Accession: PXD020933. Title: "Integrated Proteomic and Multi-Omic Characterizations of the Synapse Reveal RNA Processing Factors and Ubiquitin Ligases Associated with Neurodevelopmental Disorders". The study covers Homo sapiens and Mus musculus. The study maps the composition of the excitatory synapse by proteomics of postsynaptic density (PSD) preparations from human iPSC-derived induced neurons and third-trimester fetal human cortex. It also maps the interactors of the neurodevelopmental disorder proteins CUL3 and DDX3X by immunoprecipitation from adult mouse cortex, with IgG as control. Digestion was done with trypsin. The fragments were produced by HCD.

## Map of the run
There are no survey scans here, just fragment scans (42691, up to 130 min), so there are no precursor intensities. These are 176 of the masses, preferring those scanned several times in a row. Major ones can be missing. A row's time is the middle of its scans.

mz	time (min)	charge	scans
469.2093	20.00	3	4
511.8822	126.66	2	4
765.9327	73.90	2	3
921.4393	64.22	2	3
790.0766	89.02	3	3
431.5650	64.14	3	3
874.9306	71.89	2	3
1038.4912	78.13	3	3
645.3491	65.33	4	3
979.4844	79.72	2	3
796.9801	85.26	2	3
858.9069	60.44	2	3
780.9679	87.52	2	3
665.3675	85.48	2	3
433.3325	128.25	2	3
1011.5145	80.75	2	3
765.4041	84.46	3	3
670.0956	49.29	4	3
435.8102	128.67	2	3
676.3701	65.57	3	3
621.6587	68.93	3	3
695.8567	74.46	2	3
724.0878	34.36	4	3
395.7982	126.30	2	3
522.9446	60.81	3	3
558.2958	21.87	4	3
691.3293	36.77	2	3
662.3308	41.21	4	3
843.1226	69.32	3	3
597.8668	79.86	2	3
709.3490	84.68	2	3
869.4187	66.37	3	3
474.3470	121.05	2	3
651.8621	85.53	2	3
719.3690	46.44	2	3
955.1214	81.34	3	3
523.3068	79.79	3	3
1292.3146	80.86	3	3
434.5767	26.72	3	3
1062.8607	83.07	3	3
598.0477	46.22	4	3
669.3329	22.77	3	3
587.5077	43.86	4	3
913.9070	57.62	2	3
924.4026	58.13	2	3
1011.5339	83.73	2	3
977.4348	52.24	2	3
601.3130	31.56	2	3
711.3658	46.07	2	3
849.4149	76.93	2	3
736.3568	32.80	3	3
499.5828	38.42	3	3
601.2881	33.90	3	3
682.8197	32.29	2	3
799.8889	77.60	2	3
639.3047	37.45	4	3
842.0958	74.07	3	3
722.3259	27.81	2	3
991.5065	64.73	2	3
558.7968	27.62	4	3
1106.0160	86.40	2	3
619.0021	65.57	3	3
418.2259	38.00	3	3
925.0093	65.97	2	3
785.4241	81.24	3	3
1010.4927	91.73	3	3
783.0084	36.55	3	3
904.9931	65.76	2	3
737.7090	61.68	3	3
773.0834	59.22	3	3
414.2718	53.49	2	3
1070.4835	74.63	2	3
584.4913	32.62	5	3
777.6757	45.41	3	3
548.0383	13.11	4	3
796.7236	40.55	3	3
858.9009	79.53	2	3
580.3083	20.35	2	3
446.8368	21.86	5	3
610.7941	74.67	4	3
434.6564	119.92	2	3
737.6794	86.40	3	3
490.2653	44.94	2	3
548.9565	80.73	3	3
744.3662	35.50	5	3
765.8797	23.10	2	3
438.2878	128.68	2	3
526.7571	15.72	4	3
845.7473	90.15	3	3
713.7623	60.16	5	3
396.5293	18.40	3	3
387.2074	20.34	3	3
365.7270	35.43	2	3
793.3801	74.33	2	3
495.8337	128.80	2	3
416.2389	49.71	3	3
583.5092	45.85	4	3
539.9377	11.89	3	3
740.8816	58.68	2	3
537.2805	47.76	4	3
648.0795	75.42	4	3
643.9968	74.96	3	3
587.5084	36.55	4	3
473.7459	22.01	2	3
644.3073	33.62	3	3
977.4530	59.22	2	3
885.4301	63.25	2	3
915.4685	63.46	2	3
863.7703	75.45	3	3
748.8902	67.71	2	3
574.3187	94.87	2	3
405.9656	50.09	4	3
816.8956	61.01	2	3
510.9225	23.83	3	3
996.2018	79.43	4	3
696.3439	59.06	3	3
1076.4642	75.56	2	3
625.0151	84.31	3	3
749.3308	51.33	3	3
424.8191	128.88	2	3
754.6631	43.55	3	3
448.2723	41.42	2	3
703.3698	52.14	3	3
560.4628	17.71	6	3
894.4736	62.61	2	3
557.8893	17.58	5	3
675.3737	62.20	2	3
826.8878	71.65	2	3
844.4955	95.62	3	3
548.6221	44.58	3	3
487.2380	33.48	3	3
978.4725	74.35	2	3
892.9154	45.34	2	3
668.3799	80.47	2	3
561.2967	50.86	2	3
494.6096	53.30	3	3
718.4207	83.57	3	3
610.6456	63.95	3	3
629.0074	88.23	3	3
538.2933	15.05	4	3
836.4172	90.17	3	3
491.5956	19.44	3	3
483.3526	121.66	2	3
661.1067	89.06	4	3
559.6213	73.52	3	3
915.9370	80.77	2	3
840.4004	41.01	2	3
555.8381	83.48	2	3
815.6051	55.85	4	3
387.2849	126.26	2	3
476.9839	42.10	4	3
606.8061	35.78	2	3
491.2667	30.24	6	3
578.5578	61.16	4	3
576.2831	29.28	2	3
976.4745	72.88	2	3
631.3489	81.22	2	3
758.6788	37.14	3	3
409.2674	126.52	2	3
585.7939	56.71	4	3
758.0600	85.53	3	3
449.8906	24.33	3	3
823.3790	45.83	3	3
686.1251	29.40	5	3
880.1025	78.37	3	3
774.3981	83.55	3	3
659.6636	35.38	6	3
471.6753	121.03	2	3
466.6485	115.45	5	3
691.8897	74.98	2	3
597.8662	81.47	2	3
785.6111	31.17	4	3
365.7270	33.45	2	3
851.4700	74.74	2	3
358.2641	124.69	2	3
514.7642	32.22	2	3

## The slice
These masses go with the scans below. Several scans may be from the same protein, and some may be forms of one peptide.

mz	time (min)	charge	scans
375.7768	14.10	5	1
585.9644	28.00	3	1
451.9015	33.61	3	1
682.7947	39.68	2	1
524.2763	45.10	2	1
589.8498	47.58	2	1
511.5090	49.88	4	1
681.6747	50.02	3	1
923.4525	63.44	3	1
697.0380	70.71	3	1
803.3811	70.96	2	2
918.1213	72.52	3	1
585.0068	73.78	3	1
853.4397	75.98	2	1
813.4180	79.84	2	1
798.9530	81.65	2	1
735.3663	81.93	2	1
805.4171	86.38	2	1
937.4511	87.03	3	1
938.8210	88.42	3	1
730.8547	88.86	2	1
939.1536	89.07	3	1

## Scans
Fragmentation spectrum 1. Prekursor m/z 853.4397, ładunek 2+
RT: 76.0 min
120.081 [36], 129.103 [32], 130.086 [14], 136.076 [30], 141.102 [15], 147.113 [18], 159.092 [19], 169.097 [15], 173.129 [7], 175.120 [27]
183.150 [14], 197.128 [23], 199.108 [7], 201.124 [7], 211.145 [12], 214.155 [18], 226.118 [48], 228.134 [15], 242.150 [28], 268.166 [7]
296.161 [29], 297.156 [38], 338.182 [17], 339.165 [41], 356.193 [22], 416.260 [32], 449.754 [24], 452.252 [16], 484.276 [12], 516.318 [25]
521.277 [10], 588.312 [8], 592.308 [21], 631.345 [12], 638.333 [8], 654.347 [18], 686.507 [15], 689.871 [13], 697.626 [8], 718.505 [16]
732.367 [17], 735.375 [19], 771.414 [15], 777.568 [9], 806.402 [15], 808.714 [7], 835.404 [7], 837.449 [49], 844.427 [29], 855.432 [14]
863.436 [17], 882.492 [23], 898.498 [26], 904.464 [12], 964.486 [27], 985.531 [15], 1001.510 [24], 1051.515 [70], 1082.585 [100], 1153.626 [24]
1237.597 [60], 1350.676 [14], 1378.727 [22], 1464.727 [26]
Top candidate: QLNLWSTQFGDAGLR
Estimated probability: 0.99
Source protein: C-Maf-inducing protein (CMIP, Q8IY22)
Peak assignments: Imm-F at 120.081; Imm-W at 159.092; y1 at 175.120; a2 at 214.155; b2 at 242.150; b3-H2O at 338.182; b3-NH3 at 339.165; b3 at 356.193; y4 at 416.260; b4-NH3 at 452.252; y6 at 588.312; b5-NH3 at 638.333; y7 at 735.375; p-H2O^2 at 844.427; y8 at 863.436; y9 at 964.486; y10 at 1051.515; y11 at 1237.597; y12 at 1350.676; y13 at 1464.727

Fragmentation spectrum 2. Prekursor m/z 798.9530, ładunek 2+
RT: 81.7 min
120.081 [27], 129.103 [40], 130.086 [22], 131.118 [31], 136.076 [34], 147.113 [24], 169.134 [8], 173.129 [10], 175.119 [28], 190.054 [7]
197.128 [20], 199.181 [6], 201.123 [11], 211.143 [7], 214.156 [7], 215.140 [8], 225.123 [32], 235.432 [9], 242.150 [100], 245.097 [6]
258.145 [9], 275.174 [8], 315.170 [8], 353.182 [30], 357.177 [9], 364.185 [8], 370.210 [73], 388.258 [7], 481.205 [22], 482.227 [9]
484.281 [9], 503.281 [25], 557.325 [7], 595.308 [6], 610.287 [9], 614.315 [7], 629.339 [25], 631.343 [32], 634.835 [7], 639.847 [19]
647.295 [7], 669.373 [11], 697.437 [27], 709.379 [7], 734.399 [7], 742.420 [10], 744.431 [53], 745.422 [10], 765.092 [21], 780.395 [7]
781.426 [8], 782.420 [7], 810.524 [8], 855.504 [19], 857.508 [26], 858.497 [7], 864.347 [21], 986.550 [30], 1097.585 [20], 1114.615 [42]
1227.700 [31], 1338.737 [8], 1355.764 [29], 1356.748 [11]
Top candidate: IQQLQEILQDLQK
Estimated probability: 0.99
Source protein: Ankycorbin (RAI14, Q9P0K7)
Peak assignments: y1-H2O at 129.103; y1-NH3 at 130.086; y1 at 147.113; a2 at 214.156; b2-NH3 at 225.123; b2 at 242.150; y2-NH3 at 258.145; y2 at 275.174; b3-NH3 at 353.182; int(LQD) at 357.177; b3 at 370.210; y3 at 388.258; int(LQEI) at 484.281; y4 at 503.281; y5-NH3 at 614.315; y5 at 631.343; y11-H2O^2 at 669.373; y12^2 at 742.420; y6 at 744.431; y7 at 857.508; y8 at 986.550; y9-NH3 at 1097.585; y9 at 1114.615; y10 at 1227.700; y11-NH3 at 1338.737; y11 at 1355.764

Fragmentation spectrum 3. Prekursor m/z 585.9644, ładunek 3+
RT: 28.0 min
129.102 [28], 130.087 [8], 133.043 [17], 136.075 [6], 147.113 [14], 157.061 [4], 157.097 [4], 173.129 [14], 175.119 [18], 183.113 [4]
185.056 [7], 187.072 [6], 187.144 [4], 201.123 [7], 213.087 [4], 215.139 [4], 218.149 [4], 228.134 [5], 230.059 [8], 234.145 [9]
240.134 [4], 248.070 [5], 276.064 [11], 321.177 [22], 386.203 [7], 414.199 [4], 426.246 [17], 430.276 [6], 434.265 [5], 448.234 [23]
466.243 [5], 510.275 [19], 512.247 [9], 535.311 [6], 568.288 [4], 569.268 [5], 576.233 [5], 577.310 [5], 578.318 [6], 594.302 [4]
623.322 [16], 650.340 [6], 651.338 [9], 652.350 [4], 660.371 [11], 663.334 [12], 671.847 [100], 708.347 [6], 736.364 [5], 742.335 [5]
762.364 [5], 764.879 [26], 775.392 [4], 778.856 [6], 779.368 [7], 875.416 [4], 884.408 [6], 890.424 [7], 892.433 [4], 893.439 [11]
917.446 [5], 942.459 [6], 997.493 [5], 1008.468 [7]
Top candidate: AGVGEPPEPGGRPEPGPR
Estimated probability: 0.90
Source protein: Proteasome activator complex subunit 4 (PSME4, Q14997)
Peak assignments: y1 at 175.119; b3 at 228.134; a5 at 386.203; b5 at 414.199; y4 at 426.246; y10^2 at 510.275; int(PEPGGR) at 594.302; y12^2 at 623.322; y13-NH3^2 at 663.334; y13^2 at 671.847; y14^2 at 736.364; y15^2 at 764.879

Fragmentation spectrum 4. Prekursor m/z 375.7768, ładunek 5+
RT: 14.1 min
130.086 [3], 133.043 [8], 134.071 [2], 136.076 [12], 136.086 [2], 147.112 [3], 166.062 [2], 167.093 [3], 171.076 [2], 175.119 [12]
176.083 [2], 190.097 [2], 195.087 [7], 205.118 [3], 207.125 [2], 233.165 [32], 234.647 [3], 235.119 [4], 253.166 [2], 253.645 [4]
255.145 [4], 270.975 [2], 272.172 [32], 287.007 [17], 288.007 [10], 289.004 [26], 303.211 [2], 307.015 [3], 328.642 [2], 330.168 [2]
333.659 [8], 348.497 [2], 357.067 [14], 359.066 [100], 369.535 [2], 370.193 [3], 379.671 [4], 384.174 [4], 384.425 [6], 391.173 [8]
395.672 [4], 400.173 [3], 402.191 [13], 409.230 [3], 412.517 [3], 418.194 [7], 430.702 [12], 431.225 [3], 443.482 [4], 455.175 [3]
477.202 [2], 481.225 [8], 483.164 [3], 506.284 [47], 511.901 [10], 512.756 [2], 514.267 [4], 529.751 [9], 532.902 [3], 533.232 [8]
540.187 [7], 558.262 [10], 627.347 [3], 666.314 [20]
Top candidate: FIQSM[Oxidation]HGPTGHC[Carbamidomethyl]PHPR
Estimated probability: 0.99
Source protein: C-Maf-inducing protein (CMIP, Q8IY22)
Peak assignments: Imm-C(cam) at 133.043; int(HG-CO) at 167.093; y1 at 175.119; int(HG) at 195.087; y3^2 at 205.118; int(PH-CO) at 207.125; a2 at 233.165; int(PH) at 235.119; y4^2 at 253.645; y2-NH3 at 255.145; y2 at 272.172; y5^2 at 333.659; y6^2 at 402.191; y3 at 409.230; y11^3 at 418.194; y7^2 at 430.702; y8^2 at 481.225; y4 at 506.284; y9^2 at 529.751; y10^2 at 558.262; y5 at 666.314

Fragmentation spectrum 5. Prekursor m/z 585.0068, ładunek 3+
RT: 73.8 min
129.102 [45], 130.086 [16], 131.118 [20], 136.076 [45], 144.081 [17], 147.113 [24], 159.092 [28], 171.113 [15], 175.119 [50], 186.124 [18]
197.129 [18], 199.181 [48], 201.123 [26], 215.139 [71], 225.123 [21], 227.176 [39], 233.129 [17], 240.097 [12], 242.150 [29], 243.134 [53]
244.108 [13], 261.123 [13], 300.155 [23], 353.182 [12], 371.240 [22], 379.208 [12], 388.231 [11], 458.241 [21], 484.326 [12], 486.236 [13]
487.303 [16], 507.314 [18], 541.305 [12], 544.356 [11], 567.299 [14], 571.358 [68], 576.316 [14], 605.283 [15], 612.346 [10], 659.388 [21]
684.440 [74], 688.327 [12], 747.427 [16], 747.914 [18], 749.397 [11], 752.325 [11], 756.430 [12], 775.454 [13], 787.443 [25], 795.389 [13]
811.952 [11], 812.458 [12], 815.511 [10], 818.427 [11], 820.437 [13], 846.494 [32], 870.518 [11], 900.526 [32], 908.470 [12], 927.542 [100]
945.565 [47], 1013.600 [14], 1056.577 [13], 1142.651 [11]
Compared with scan 2, the neutral mass is about 156.11 Da heavier. Shared peaks include that scan's b2. Moved by the same mass: that scan's y3 to 544.356 (y4 here), y4 to 659.388 (y5 here), y5 to 787.443 (y6 here), y6 to 900.526 (y7 here), y8 to 1142.651 (y9 here).
Top candidate: IQQLQEILQDLQKR
Estimated probability: 0.99
Source protein: Ankycorbin (RAI14, Q9P0K7)
Peak assignments: y1 at 175.119; b2-NH3 at 225.123; b2 at 242.150; b3-NH3 at 353.182; y8^2 at 507.314; y4 at 544.356; y5 at 659.388; y12-H2O^2 at 747.427; y12-NH3^2 at 747.914; y12^2 at 756.430; y6 at 787.443; y13-NH3^2 at 811.952; y7 at 900.526; y9 at 1142.651
Apparently also in the isolation window: HQILEQAVEDYAETVHQLSK, 4+, precursor 585.30. Ions: y1 at 147.113; b3 at 379.208; y5 at 612.346; b6 at 749.397; y7 at 812.458

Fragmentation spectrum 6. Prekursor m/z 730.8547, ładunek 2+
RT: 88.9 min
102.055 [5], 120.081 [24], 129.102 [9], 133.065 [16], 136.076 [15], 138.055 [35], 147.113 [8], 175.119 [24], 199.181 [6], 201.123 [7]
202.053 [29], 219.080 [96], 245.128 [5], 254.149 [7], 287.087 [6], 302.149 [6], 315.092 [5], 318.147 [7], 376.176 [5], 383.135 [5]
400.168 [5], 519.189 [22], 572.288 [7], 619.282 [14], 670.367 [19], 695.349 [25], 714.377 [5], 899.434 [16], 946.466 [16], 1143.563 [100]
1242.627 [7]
Top candidate: AM[Oxidation]VPFGFPEFFR
Estimated probability: 0.99
Source protein: Signal-induced proliferation-associated 1-like protein 2 (SIPA1L2, Q9P2F8)
Peak assignments: Imm-E at 102.055; Imm-F at 120.081; y1 at 175.119; b2 at 219.080; int(PF) at 245.128; b3-CH4SO at 254.149; int(PFG) at 302.149; b3 at 318.147; y9^2 at 572.288; b6 at 619.282; y5 at 695.349; y7 at 899.434; y9 at 1143.563; y10 at 1242.627

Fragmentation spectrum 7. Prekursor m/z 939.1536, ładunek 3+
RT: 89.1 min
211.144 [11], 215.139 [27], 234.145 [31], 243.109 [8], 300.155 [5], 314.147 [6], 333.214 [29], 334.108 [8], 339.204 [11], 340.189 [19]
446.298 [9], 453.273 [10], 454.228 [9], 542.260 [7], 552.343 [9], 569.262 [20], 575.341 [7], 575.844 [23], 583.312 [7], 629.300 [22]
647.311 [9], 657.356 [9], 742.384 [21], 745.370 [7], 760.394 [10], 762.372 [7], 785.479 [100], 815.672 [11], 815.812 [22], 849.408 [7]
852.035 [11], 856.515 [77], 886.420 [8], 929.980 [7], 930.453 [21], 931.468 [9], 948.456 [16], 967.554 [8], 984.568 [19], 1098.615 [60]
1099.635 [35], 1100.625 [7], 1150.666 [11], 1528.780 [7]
Top candidate: TLVDM[Oxidation]ALTSPLQDDSINQAPLEIVSK as its M+1 isotope
Estimated probability: 0.95
Source protein: C-Maf-inducing protein (CMIP, Q8IY22)
Peak assignments: int(PL) at 211.144; b2 at 215.139; y2 at 234.145; int(NQ) at 243.109; int(NQA) at 314.147; y3 at 333.214; int(DM[Oxidation]A) at 334.108; int(PLQ) at 339.204; int(PLE) at 340.189; y4 at 446.298; int(PLEI) at 453.273; int(PLQD) at 454.228; int(PLEIV) at 552.343; y5 at 575.341; b6-CH4SO at 583.312; b6-H2O at 629.300; b6 at 647.311; b7-H2O at 742.384; b7 at 760.394; y7 at 785.479; y8 at 856.515; b9-H2O at 930.453; y9-NH3 at 967.554; y9 at 984.568; y10 at 1098.615; y14 at 1528.780

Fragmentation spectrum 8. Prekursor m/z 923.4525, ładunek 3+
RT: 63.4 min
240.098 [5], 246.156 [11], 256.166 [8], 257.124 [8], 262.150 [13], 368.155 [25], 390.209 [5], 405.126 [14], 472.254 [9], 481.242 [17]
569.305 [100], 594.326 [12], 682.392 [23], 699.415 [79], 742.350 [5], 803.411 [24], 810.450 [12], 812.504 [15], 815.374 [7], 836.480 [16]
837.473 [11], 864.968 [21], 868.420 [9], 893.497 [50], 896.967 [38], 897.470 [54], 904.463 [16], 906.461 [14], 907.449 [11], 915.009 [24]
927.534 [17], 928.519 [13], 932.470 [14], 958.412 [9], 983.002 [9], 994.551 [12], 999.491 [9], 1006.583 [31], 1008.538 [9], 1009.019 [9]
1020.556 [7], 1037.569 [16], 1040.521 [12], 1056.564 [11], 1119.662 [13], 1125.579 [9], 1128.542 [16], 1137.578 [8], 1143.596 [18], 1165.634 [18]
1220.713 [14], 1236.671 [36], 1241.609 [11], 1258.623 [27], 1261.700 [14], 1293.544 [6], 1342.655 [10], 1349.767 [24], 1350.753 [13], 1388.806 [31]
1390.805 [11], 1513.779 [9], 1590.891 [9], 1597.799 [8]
Top candidate: GASTDSGIDTAPC[Carbamidomethyl]M[Oxidation]PATILGPVHLAGSR
Estimated probability: 0.90
Source protein: Signal-induced proliferation-associated 1-like protein 2 (SIPA1L2, Q9P2F8)
Peak assignments: y2 at 262.150; y4 at 390.209; int(PC[Carbamidomethyl]M[Oxidation]) at 405.126; y8 at 836.480; y17-CH4SO^2 at 864.968; y9 at 893.497; y17^2 at 896.967; y17^2 M+1 at 897.470; y18^2 at 932.470; b11-H2O at 958.412; y19^2 at 983.002; y10 at 1006.583; y20^2 at 1040.521; y11 at 1119.662; y22^2 at 1125.579; y12 at 1220.713; y14 at 1388.806

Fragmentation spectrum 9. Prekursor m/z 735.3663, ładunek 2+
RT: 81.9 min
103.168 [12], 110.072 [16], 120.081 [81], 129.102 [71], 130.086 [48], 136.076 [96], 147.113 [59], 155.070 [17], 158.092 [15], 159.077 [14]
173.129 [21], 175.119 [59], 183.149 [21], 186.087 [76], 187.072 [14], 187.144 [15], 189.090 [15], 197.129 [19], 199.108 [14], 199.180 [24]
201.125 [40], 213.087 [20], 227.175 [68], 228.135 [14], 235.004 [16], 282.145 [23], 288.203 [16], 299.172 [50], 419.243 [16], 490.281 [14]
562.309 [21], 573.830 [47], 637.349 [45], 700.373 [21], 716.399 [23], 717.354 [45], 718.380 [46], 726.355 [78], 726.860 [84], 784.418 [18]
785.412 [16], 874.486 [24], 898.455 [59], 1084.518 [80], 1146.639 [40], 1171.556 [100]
Top candidate: QGLSGENFFAMLR
Estimated probability: 0.99
Source protein: Signal-induced proliferation-associated 1-like protein 2 (SIPA1L2, Q9P2F8)
Peak assignments: Imm-F at 120.081; a2 at 158.092; int(GE-CO) at 159.077; int(LS-CO) at 173.129; y1 at 175.119; b2 at 186.087; int(GE) at 187.072; int(LS) at 201.125; b3-NH3 at 282.145; y2 at 288.203; b3 at 299.172; y3 at 419.243; y4 at 490.281; y5 at 637.349; p-H2O^2 at 726.355; p-H2O^2 M+1 at 726.860; y6 at 784.418; y7 at 898.455; y9 at 1084.518; y10 at 1171.556

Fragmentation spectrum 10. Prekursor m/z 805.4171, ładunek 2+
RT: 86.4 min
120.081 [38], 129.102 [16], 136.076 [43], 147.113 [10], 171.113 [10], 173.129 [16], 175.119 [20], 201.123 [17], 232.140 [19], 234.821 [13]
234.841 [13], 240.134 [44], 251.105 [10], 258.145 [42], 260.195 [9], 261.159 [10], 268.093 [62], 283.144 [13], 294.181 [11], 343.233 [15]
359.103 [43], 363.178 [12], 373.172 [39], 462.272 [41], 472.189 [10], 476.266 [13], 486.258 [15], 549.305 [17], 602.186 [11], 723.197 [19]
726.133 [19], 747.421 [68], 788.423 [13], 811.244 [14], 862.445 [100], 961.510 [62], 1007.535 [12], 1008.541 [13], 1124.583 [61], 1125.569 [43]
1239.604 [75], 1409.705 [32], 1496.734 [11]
Top candidate: ISGLDYVDSALLMGR
Estimated probability: 0.99
Source protein: Signal-induced proliferation-associated 1-like protein 2 (SIPA1L2, Q9P2F8)
Peak assignments: Imm-Y at 136.076; int(GL) at 171.113; a2 at 173.129; y1 at 175.119; b2 at 201.123; y2 at 232.140; b3-H2O at 240.134; b3 at 258.145; y3 at 363.178; int(SGLD) at 373.172; y4 at 476.266; b5 at 486.258; y7 at 747.421; y8 at 862.445; y9 at 961.510; y10 at 1124.583; y11 at 1239.604; y13 at 1409.705; y14 at 1496.734

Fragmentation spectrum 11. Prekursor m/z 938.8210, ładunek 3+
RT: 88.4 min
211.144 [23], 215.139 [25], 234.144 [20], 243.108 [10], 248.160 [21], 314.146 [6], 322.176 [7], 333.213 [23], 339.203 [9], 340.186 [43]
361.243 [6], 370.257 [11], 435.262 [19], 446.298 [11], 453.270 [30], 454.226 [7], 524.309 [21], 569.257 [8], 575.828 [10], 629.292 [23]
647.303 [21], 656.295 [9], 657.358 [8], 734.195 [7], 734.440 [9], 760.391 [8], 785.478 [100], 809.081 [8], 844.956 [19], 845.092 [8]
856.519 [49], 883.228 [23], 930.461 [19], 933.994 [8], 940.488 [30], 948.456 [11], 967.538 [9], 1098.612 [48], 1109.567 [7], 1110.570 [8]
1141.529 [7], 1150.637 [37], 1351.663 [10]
Top candidate: TLVDM[Oxidation]ALTSPLQDDSINQAPLEIVSK
Estimated probability: 0.90
Source protein: C-Maf-inducing protein (CMIP, Q8IY22)
Peak assignments: int(PL) at 211.144; b2 at 215.139; y2 at 234.144; int(NQ) at 243.108; int(NQA) at 314.146; int(PLE-H2O) at 322.176; y3 at 333.213; int(PLQ) at 339.203; int(PLE) at 340.186; y4 at 446.298; int(PLEI) at 453.270; int(PLQD) at 454.226; int(PLQDD) at 569.257; b6-H2O at 629.292; b6 at 647.303; b7 at 760.391; y7 at 785.478; y8 at 856.519; b9-H2O at 930.461; y17^2 at 933.994; y9-NH3 at 967.538; y10 at 1098.612

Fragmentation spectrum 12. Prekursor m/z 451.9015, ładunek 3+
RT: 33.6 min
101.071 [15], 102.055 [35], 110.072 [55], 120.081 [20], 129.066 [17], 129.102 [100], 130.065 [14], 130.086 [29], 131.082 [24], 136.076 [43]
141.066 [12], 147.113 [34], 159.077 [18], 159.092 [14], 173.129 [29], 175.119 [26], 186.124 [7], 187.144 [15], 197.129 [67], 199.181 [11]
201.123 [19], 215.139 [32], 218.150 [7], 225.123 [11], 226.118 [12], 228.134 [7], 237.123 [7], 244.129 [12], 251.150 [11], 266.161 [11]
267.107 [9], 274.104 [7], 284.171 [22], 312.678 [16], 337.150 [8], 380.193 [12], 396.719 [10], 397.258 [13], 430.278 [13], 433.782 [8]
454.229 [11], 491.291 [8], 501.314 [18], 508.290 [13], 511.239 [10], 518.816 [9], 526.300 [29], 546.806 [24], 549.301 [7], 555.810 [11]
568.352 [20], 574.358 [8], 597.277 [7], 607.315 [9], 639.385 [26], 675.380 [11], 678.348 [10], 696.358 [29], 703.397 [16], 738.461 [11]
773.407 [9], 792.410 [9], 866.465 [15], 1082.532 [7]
Top candidate: LSADTYEDLKAK
Estimated probability: 0.99
Source protein: C-Maf-inducing protein (CMIP, Q8IY22)
Peak assignments: Imm-E at 102.055; y1-H2O at 129.102; y1-NH3 at 130.086; Imm-Y at 136.076; y1 at 147.113; a2 at 173.129; b2 at 201.123; y2 at 218.150; y5 at 574.358; y6 at 703.397; y7 at 866.465; y9 at 1082.532

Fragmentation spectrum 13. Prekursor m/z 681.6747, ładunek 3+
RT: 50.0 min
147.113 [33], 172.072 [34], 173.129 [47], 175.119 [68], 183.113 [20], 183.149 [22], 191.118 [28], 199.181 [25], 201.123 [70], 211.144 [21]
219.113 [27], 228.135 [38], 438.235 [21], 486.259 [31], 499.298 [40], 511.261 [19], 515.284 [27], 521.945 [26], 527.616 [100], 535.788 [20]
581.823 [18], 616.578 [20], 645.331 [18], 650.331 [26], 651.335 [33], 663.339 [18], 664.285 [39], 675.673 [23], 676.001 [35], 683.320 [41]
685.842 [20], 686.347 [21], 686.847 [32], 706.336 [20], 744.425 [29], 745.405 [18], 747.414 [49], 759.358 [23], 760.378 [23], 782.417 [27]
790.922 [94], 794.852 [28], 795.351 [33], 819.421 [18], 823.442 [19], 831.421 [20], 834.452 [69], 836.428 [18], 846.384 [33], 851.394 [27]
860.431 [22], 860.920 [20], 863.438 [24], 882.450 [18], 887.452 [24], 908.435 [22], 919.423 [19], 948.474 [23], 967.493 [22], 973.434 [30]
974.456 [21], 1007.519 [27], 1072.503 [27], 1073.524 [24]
Top candidate: FAEDPRQEVHSC[Carbamidomethyl]LLSVR
Estimated probability: 0.99
Source protein: C-Maf-inducing protein (CMIP, Q8IY22)
Peak assignments: y1 at 175.119; a2 at 191.118; b2 at 219.113; y8^2 at 486.259; int(PRQE) at 511.261; y9^2 at 535.788; p-H2O^3 at 675.673; p-NH3^3 at 676.001; y6 at 747.414; y13^2 at 790.922; y7 at 834.452; y16^2 at 948.474; b8 at 973.434; b9 at 1072.503

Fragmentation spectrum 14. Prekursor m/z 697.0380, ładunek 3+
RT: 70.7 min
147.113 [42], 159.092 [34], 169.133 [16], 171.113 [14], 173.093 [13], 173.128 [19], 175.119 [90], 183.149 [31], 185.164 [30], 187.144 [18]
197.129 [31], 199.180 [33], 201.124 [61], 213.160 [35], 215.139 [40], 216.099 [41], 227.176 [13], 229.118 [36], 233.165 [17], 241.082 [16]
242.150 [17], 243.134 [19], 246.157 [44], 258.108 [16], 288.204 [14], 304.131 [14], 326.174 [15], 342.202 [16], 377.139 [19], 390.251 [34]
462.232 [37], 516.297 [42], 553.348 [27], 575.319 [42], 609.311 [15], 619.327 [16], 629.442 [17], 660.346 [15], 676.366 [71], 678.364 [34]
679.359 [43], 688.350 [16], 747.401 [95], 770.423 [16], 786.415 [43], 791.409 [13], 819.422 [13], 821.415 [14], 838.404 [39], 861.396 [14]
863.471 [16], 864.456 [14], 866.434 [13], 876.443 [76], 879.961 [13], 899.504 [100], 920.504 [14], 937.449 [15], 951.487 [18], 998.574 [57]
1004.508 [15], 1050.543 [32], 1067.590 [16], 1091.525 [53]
Top candidate: [Delta:H(2)C(2)]-LLHPSPDLVSQEATLSEAR
Estimated probability: 0.60
Runners-up: another sequence or form [0.40]
Source protein: C-Maf-inducing protein (CMIP, Q8IY22), if the peptide is right
Peak assignments: int(AT) at 173.093; int(LS-CO) at 173.128; y1 at 175.119; int(LV-CO) at 185.164; int(TL-CO) at 187.144; int(TL-H2O) at 197.129; int(LS) at 201.124; int(LV) at 213.160; int(TL) at 215.139; int(SQ) at 216.099; int(DL) at 229.118; y2 at 246.157; int(QE) at 258.108; int(PDL) at 326.174; b3 at 390.251; y4 at 462.232; y5 at 575.319; y6 at 676.366; y7 at 747.401; b7 at 786.415; y8 at 876.443; b8 at 899.504; b9 at 998.574; y9 at 1004.508; b10-H2O at 1067.590; y10 at 1091.525

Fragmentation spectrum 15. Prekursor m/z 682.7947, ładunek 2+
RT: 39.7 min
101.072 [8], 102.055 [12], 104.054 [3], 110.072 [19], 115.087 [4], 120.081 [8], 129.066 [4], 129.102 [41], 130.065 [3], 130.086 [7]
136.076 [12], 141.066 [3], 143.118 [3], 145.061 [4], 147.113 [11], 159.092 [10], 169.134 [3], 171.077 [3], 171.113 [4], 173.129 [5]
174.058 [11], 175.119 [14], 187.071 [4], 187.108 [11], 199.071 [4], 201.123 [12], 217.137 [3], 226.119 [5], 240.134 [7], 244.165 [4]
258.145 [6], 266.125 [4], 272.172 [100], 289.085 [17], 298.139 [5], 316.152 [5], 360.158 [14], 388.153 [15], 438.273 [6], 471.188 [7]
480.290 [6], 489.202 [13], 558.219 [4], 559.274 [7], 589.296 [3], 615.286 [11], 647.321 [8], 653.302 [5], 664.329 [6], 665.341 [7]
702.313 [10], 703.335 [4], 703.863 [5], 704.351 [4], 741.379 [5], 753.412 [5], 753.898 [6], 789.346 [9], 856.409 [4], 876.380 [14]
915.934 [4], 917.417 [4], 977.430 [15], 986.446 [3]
Top candidate: [Acetyl]-MDVTSSSGGGGDPR
Estimated probability: 0.99
Source protein: C-Maf-inducing protein (CMIP, Q8IY22)
Peak assignments: Imm-M at 104.054; int(SG) at 145.061; int(VT-CO) at 173.129; b1 at 174.058; y1 at 175.119; int(VT) at 201.123; y2 at 272.172; b2 at 289.085; int(DVT-H2O) at 298.139; int(DVT) at 316.152; a3 at 360.158; b3 at 388.153; b4-H2O at 471.188; b4 at 489.202; b5-H2O at 558.219; y7 at 615.286; y8 at 702.313; y9 at 789.346; y10 at 876.380; y11 at 977.430

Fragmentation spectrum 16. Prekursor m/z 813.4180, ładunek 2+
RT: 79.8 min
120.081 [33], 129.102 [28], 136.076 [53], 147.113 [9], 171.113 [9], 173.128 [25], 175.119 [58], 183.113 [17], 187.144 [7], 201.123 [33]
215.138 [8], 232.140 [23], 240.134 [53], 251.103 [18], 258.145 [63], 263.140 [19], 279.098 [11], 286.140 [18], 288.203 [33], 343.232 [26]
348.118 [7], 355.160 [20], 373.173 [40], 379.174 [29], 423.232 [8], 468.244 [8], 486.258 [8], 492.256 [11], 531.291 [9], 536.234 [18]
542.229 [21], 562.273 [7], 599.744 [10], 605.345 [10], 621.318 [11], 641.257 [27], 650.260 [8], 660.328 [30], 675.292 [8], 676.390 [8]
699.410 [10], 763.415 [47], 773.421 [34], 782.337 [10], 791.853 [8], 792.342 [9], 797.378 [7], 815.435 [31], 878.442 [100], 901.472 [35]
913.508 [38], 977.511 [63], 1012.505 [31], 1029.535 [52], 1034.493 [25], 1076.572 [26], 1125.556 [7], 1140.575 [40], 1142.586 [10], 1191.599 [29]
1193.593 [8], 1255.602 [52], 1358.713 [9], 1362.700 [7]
Relative to scan 10, the neutral mass is about 16.00 Da heavier. Recurring here: scan 10's b2, b3, b5, y1 and y2. Shifted by that mass: that scan's y3 to 379.174, y4 to 492.256, y7 to 763.415, y8 to 878.442, y9 to 977.511.
Top candidate: ISGLDYVDSALLM[Oxidation]GR
Estimated probability: 0.99
Source protein: Signal-induced proliferation-associated 1-like protein 2 (SIPA1L2, Q9P2F8)
Peak assignments: Imm-Y at 136.076; int(GL) at 171.113; a2 at 173.128; y1 at 175.119; b2-H2O at 183.113; b2 at 201.123; y2 at 232.140; b3-H2O at 240.134; int(DY-CO) at 251.103; b3 at 258.145; int(YV) at 263.140; int(DY) at 279.098; int(GLD) at 286.140; int(SGLD) at 373.173; y3 at 379.174; b5-H2O at 468.244; b5 at 486.258; y4 at 492.256; y10-NH3^2 at 562.273; y5 at 605.345; y6 at 676.390; y7 at 763.415; y8 at 878.442; y9-CH4SO at 913.508; y9 at 977.511; y10-CH4SO at 1076.572; y10 at 1140.575; y11-CH4SO at 1191.599; y11 at 1255.602

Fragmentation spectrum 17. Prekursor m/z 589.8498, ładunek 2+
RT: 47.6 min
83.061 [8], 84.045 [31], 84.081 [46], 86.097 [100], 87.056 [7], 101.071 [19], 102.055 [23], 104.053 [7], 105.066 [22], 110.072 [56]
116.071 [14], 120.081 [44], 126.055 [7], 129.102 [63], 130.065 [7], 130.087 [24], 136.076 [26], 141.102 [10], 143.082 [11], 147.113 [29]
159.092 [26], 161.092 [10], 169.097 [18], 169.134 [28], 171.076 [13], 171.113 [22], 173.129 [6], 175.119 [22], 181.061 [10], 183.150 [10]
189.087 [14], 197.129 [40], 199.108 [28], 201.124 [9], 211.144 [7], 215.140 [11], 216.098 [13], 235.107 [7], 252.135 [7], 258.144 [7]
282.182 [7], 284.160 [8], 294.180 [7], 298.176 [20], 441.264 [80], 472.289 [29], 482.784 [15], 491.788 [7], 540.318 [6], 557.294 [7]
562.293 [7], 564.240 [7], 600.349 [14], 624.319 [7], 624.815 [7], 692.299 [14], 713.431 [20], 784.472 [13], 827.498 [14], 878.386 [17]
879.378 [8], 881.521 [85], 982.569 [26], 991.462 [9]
Top candidate: VPTPALQPLSR
Estimated probability: 0.99
Source protein: Signal-induced proliferation-associated 1-like protein 2 (SIPA1L2, Q9P2F8)
Peak assignments: Imm-Q-NH3 at 84.045; Imm-L/I at 86.097; Imm-Q at 101.071; a2 at 169.134; y1 at 175.119; b2 at 197.129; int(PAL) at 282.182; b3 at 298.176; y8^2 at 441.264; y4 at 472.289; y9-H2O^2 at 482.784; y9^2 at 491.788; y10^2 at 540.318; y5 at 600.349; y6 at 713.431; y7 at 784.472; y8 at 881.521; y9 at 982.569

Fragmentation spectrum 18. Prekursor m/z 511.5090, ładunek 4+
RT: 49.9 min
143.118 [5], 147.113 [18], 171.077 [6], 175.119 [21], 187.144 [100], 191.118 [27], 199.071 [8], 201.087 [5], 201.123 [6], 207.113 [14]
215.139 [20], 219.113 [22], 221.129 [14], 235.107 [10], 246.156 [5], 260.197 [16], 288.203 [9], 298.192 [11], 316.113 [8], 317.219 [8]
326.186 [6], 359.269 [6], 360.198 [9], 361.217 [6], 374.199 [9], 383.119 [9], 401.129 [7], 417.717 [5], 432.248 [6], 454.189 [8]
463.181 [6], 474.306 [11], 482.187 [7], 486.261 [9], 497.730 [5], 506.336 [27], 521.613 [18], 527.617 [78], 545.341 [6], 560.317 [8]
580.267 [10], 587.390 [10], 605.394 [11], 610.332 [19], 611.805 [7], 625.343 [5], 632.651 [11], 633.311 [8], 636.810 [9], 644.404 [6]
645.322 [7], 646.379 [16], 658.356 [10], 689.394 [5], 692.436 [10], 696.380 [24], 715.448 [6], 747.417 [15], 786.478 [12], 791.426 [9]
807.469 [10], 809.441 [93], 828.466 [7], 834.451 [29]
Same neutral mass as scan 13, at another charge and at about the same time. Shared peaks include that scan's b2, y1, y6, y7 and y8^2.
Top candidate: FAEDPRQEVHSC[Carbamidomethyl]LLSVR
Estimated probability: 0.99
Source protein: C-Maf-inducing protein (CMIP, Q8IY22)
Peak assignments: y1 at 175.119; a2 at 191.118; b2 at 219.113; int(AED) at 316.113; y3 at 361.217; b4 at 463.181; y4 at 474.306; y8^2 at 486.261; y13^3 at 527.617; y5 at 587.390; int(PRQEV) at 610.332; y16^3 at 632.651; y6 at 747.417; y7 at 834.451

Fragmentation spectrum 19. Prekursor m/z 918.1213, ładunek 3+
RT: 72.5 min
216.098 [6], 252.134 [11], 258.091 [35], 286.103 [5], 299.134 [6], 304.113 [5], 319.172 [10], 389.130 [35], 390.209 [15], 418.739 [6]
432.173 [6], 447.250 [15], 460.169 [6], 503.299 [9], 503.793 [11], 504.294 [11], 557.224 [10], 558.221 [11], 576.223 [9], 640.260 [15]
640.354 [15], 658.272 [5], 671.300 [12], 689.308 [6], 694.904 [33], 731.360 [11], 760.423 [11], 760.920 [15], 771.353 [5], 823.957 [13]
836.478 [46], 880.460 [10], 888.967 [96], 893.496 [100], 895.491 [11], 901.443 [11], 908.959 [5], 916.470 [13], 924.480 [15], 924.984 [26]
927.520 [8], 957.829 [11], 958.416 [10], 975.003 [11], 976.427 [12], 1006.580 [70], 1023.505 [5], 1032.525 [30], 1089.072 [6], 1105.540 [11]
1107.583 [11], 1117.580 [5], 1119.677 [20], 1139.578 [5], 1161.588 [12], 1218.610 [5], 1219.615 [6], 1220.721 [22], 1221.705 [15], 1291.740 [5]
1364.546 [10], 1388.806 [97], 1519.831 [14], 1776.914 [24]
Relative to scan 8, this peptide measures about 15.99 Da lighter. The peaks in common include scan 8's y4, y8, y9, y10, y11, y12 and y14. Moved by the same mass, divided by the ion's charge: scan 8's y17^2 to 888.967, y18^2 to 924.480, y19^2 to 975.003, y20^2 to 1032.525, y22^2 to 1117.580.
Top candidate: GASTDSGIDTAPC[Carbamidomethyl]MPATILGPVHLAGSR
Estimated probability: 0.99
Source protein: Signal-induced proliferation-associated 1-like protein 2 (SIPA1L2, Q9P2F8)
Peak assignments: b3 at 216.098; int(PC[Carbamidomethyl]) at 258.091; int(STD-H2O) at 286.103; b4-H2O at 299.134; int(STD) at 304.113; y3 at 319.172; int(PC[Carbamidomethyl]M) at 389.130; y4 at 390.209; y8^2 at 418.739; b5 at 432.173; y9^2 at 447.250; int(APC[Carbamidomethyl]M) at 460.169; y5 at 503.299; y10^2 at 503.793; y10^2 M+1 at 504.294; int(PC[Carbamidomethyl]MPA) at 557.224; b7-H2O at 558.221; b7 at 576.223; y6 at 640.354; int(PC[Carbamidomethyl]MPAT) at 658.272; b8-H2O at 671.300; b8 at 689.308; y14^2 at 694.904; y15^2 at 760.423; y15^2 M+1 at 760.920; y8 at 836.478; y17-NH3^2 at 880.460; y17^2 at 888.967; y9 at 893.496; y18^2 at 924.480; y18^2 M+1 at 924.984; b11-H2O at 958.416; y19^2 at 975.003; b11 at 976.427; y10 at 1006.580; y20-H2O^2 at 1023.505; y20^2 at 1032.525; y21^2 at 1089.072; y22^2 at 1117.580; y11 at 1119.677; y24^2 at 1218.610; y12 at 1220.721; y13 at 1291.740; b14 at 1364.546; y14 at 1388.806; y15 at 1519.831; y17 at 1776.914

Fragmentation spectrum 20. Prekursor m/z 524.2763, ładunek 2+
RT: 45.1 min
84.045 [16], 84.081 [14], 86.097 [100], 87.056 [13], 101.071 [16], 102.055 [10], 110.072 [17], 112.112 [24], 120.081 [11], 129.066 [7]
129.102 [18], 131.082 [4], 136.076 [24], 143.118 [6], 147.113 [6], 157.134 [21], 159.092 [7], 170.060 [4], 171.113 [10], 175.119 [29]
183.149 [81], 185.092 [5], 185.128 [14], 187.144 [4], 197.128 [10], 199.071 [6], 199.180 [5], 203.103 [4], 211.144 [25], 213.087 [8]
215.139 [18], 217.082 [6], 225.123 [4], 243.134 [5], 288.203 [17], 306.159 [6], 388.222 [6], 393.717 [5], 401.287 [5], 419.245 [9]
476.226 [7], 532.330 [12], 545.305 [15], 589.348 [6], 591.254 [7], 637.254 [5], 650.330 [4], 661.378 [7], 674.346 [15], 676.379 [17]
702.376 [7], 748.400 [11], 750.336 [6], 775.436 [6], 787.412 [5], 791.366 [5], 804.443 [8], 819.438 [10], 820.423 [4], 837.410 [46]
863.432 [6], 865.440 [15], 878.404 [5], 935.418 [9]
Top candidate: ALLLC[Carbamidomethyl]NGMR
Estimated probability: 0.98
Source protein: C-Maf-inducing protein (CMIP, Q8IY22)
Peak assignments: Imm-L/I at 86.097; Imm-N at 87.056; a2 at 157.134; y1 at 175.119; b2 at 185.128; y2 at 306.159; y5 at 637.254; y6 at 750.336
Apparently also in the isolation window: ETASELLMR, 2+, precursor 525.27. Ions: y3 at 419.245; y4 at 532.330; y6 at 748.400; y7 at 819.438

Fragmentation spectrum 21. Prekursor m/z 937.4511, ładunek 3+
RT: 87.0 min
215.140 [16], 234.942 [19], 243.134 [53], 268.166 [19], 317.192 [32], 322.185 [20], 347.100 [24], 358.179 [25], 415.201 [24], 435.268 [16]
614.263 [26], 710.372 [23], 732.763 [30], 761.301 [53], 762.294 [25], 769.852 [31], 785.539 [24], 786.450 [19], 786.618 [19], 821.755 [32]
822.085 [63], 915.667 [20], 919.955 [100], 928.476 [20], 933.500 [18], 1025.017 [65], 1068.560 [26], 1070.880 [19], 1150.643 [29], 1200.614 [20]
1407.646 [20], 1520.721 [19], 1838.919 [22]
Top candidate: C[Carbamidomethyl]ADPGLM[Oxidation]PLPDTATGLDWTHLVDAAR as its M+1 isotope
Estimated probability: 0.60
Runners-up: another sequence or form [0.40]
Source protein: Signal-induced proliferation-associated 1-like protein 2 (SIPA1L2, Q9P2F8), if the peptide is right
Peak assignments: int(PGL) at 268.166; y3 at 317.192; b3 at 347.100; int(LM[Oxidation]P) at 358.179; y4-NH3 at 415.201; b6 at 614.263; b7 at 761.301; y23^3 at 821.755; y23^3 M+1 at 822.085; y17^2 at 919.955; y19^2 at 1025.017; y9 at 1068.560; y17 at 1838.919

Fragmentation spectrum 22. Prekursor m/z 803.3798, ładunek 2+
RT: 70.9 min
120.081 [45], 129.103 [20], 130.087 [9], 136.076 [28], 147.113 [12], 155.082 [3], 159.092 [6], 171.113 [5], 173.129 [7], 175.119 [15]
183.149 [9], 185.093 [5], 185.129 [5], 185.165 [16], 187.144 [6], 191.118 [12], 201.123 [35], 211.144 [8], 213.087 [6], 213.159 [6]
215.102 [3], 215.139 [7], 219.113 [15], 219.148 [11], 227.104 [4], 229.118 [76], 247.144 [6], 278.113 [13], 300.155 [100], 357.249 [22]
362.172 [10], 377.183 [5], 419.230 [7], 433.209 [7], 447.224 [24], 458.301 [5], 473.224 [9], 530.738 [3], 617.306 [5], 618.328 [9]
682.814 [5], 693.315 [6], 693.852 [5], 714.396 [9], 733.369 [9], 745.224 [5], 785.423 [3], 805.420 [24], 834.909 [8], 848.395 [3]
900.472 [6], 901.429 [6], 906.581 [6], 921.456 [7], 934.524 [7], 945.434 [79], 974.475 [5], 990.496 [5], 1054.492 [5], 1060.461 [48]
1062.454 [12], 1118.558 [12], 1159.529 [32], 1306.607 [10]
Top candidate: DLAFVDPDDC[Carbamidomethyl]TPLK
Estimated probability: 0.99
Source protein: Metal transporter CNNM2 (CNNM2, Q9H8M5) (or a close relative)
Peak assignments: Imm-F at 120.081; y1-H2O at 129.103; y1-NH3 at 130.087; y1 at 147.113; int(PL-CO) at 183.149; int(DP-CO) at 185.093; int(LA) at 185.129; int(AF-CO) at 191.118; a2 at 201.123; int(PL) at 211.144; int(DP) at 213.087; int(VD) at 215.102; int(AF) at 219.113; int(FV-CO) at 219.148; b2 at 229.118; int(FV) at 247.144; b3 at 300.155; y3 at 357.249; int(FVD) at 362.172; a4 at 419.230; int(AFVD) at 433.209; b4 at 447.224; y4 at 458.301; y8^2 at 473.224; y9^2 at 530.738; y5 at 618.328; y8 at 945.434; y9 at 1060.461; y10 at 1159.529; y11 at 1306.607

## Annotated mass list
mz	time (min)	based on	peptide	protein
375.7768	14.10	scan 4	FIQSM[Oxidation]HGPTGHC[Carbamidomethyl]PHPR	CMIP
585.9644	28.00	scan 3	AGVGEPPEPGGRPEPGPR	PSME4
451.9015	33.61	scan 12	LSADTYEDLKAK	CMIP
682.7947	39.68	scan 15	[Acetyl]-MDVTSSSGGGGDPR	CMIP
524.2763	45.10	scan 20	ALLLC[Carbamidomethyl]NGMR	CMIP
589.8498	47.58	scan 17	VPTPALQPLSR	SIPA1L2
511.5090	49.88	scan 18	FAEDPRQEVHSC[Carbamidomethyl]LLSVR	CMIP
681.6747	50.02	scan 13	FAEDPRQEVHSC[Carbamidomethyl]LLSVR	CMIP
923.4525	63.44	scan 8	GASTDSGIDTAPC[Carbamidomethyl]M[Oxidation]PATILGPVHLAGSR	SIPA1L2
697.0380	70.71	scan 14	[Delta:H(2)C(2)]-LLHPSPDLVSQEATLSEAR (uncertain)	CMIP, if the peptide is right
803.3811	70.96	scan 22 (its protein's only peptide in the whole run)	DLAFVDPDDC[Carbamidomethyl]TPLK	CNNM2 (or a close relative) (rests on one peptide)
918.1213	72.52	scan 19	GASTDSGIDTAPC[Carbamidomethyl]MPATILGPVHLAGSR	SIPA1L2
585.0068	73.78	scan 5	IQQLQEILQDLQKR	RAI14
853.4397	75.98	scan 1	QLNLWSTQFGDAGLR	CMIP
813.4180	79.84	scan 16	ISGLDYVDSALLM[Oxidation]GR	SIPA1L2
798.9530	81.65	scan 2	IQQLQEILQDLQK	RAI14
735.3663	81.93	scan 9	QGLSGENFFAMLR	SIPA1L2
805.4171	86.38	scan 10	ISGLDYVDSALLMGR	SIPA1L2
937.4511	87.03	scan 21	C[Carbamidomethyl]ADPGLM[Oxidation]PLPDTATGLDWTHLVDAAR as its M+1 isotope (uncertain)	SIPA1L2, if the peptide is right
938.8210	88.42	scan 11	TLVDM[Oxidation]ALTSPLQDDSINQAPLEIVSK	CMIP
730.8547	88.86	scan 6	AM[Oxidation]VPFGFPEFFR	SIPA1L2
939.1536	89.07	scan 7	TLVDM[Oxidation]ALTSPLQDDSINQAPLEIVSK as its M+1 isotope	CMIP

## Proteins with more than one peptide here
- Scans 1, 4, 7, 11, 12, 13, 15, 18 and 20: 7 peptides of C-Maf-inducing protein (CMIP, Q8IY22). These scans cover residues 1-14, 43-51, 184-209, 307-322, 503-519, 690-704 and 747-758 of its 773 residues. Scan 14 may belong here too.
- Scans 2 and 5: 2 peptides of Ankycorbin (RAI14, Q9P0K7). These scans cover residues 431-444 of its 980 residues.
- Scans 6, 8, 9, 10, 16, 17 and 19: 5 peptides of Signal-induced proliferation-associated 1-like protein 2 (SIPA1L2, Q9P2F8). These scans cover residues 201-213, 224-235, 258-272, 1069-1079 and 1260-1287 of its 1722 residues. Scan 21 may belong here too.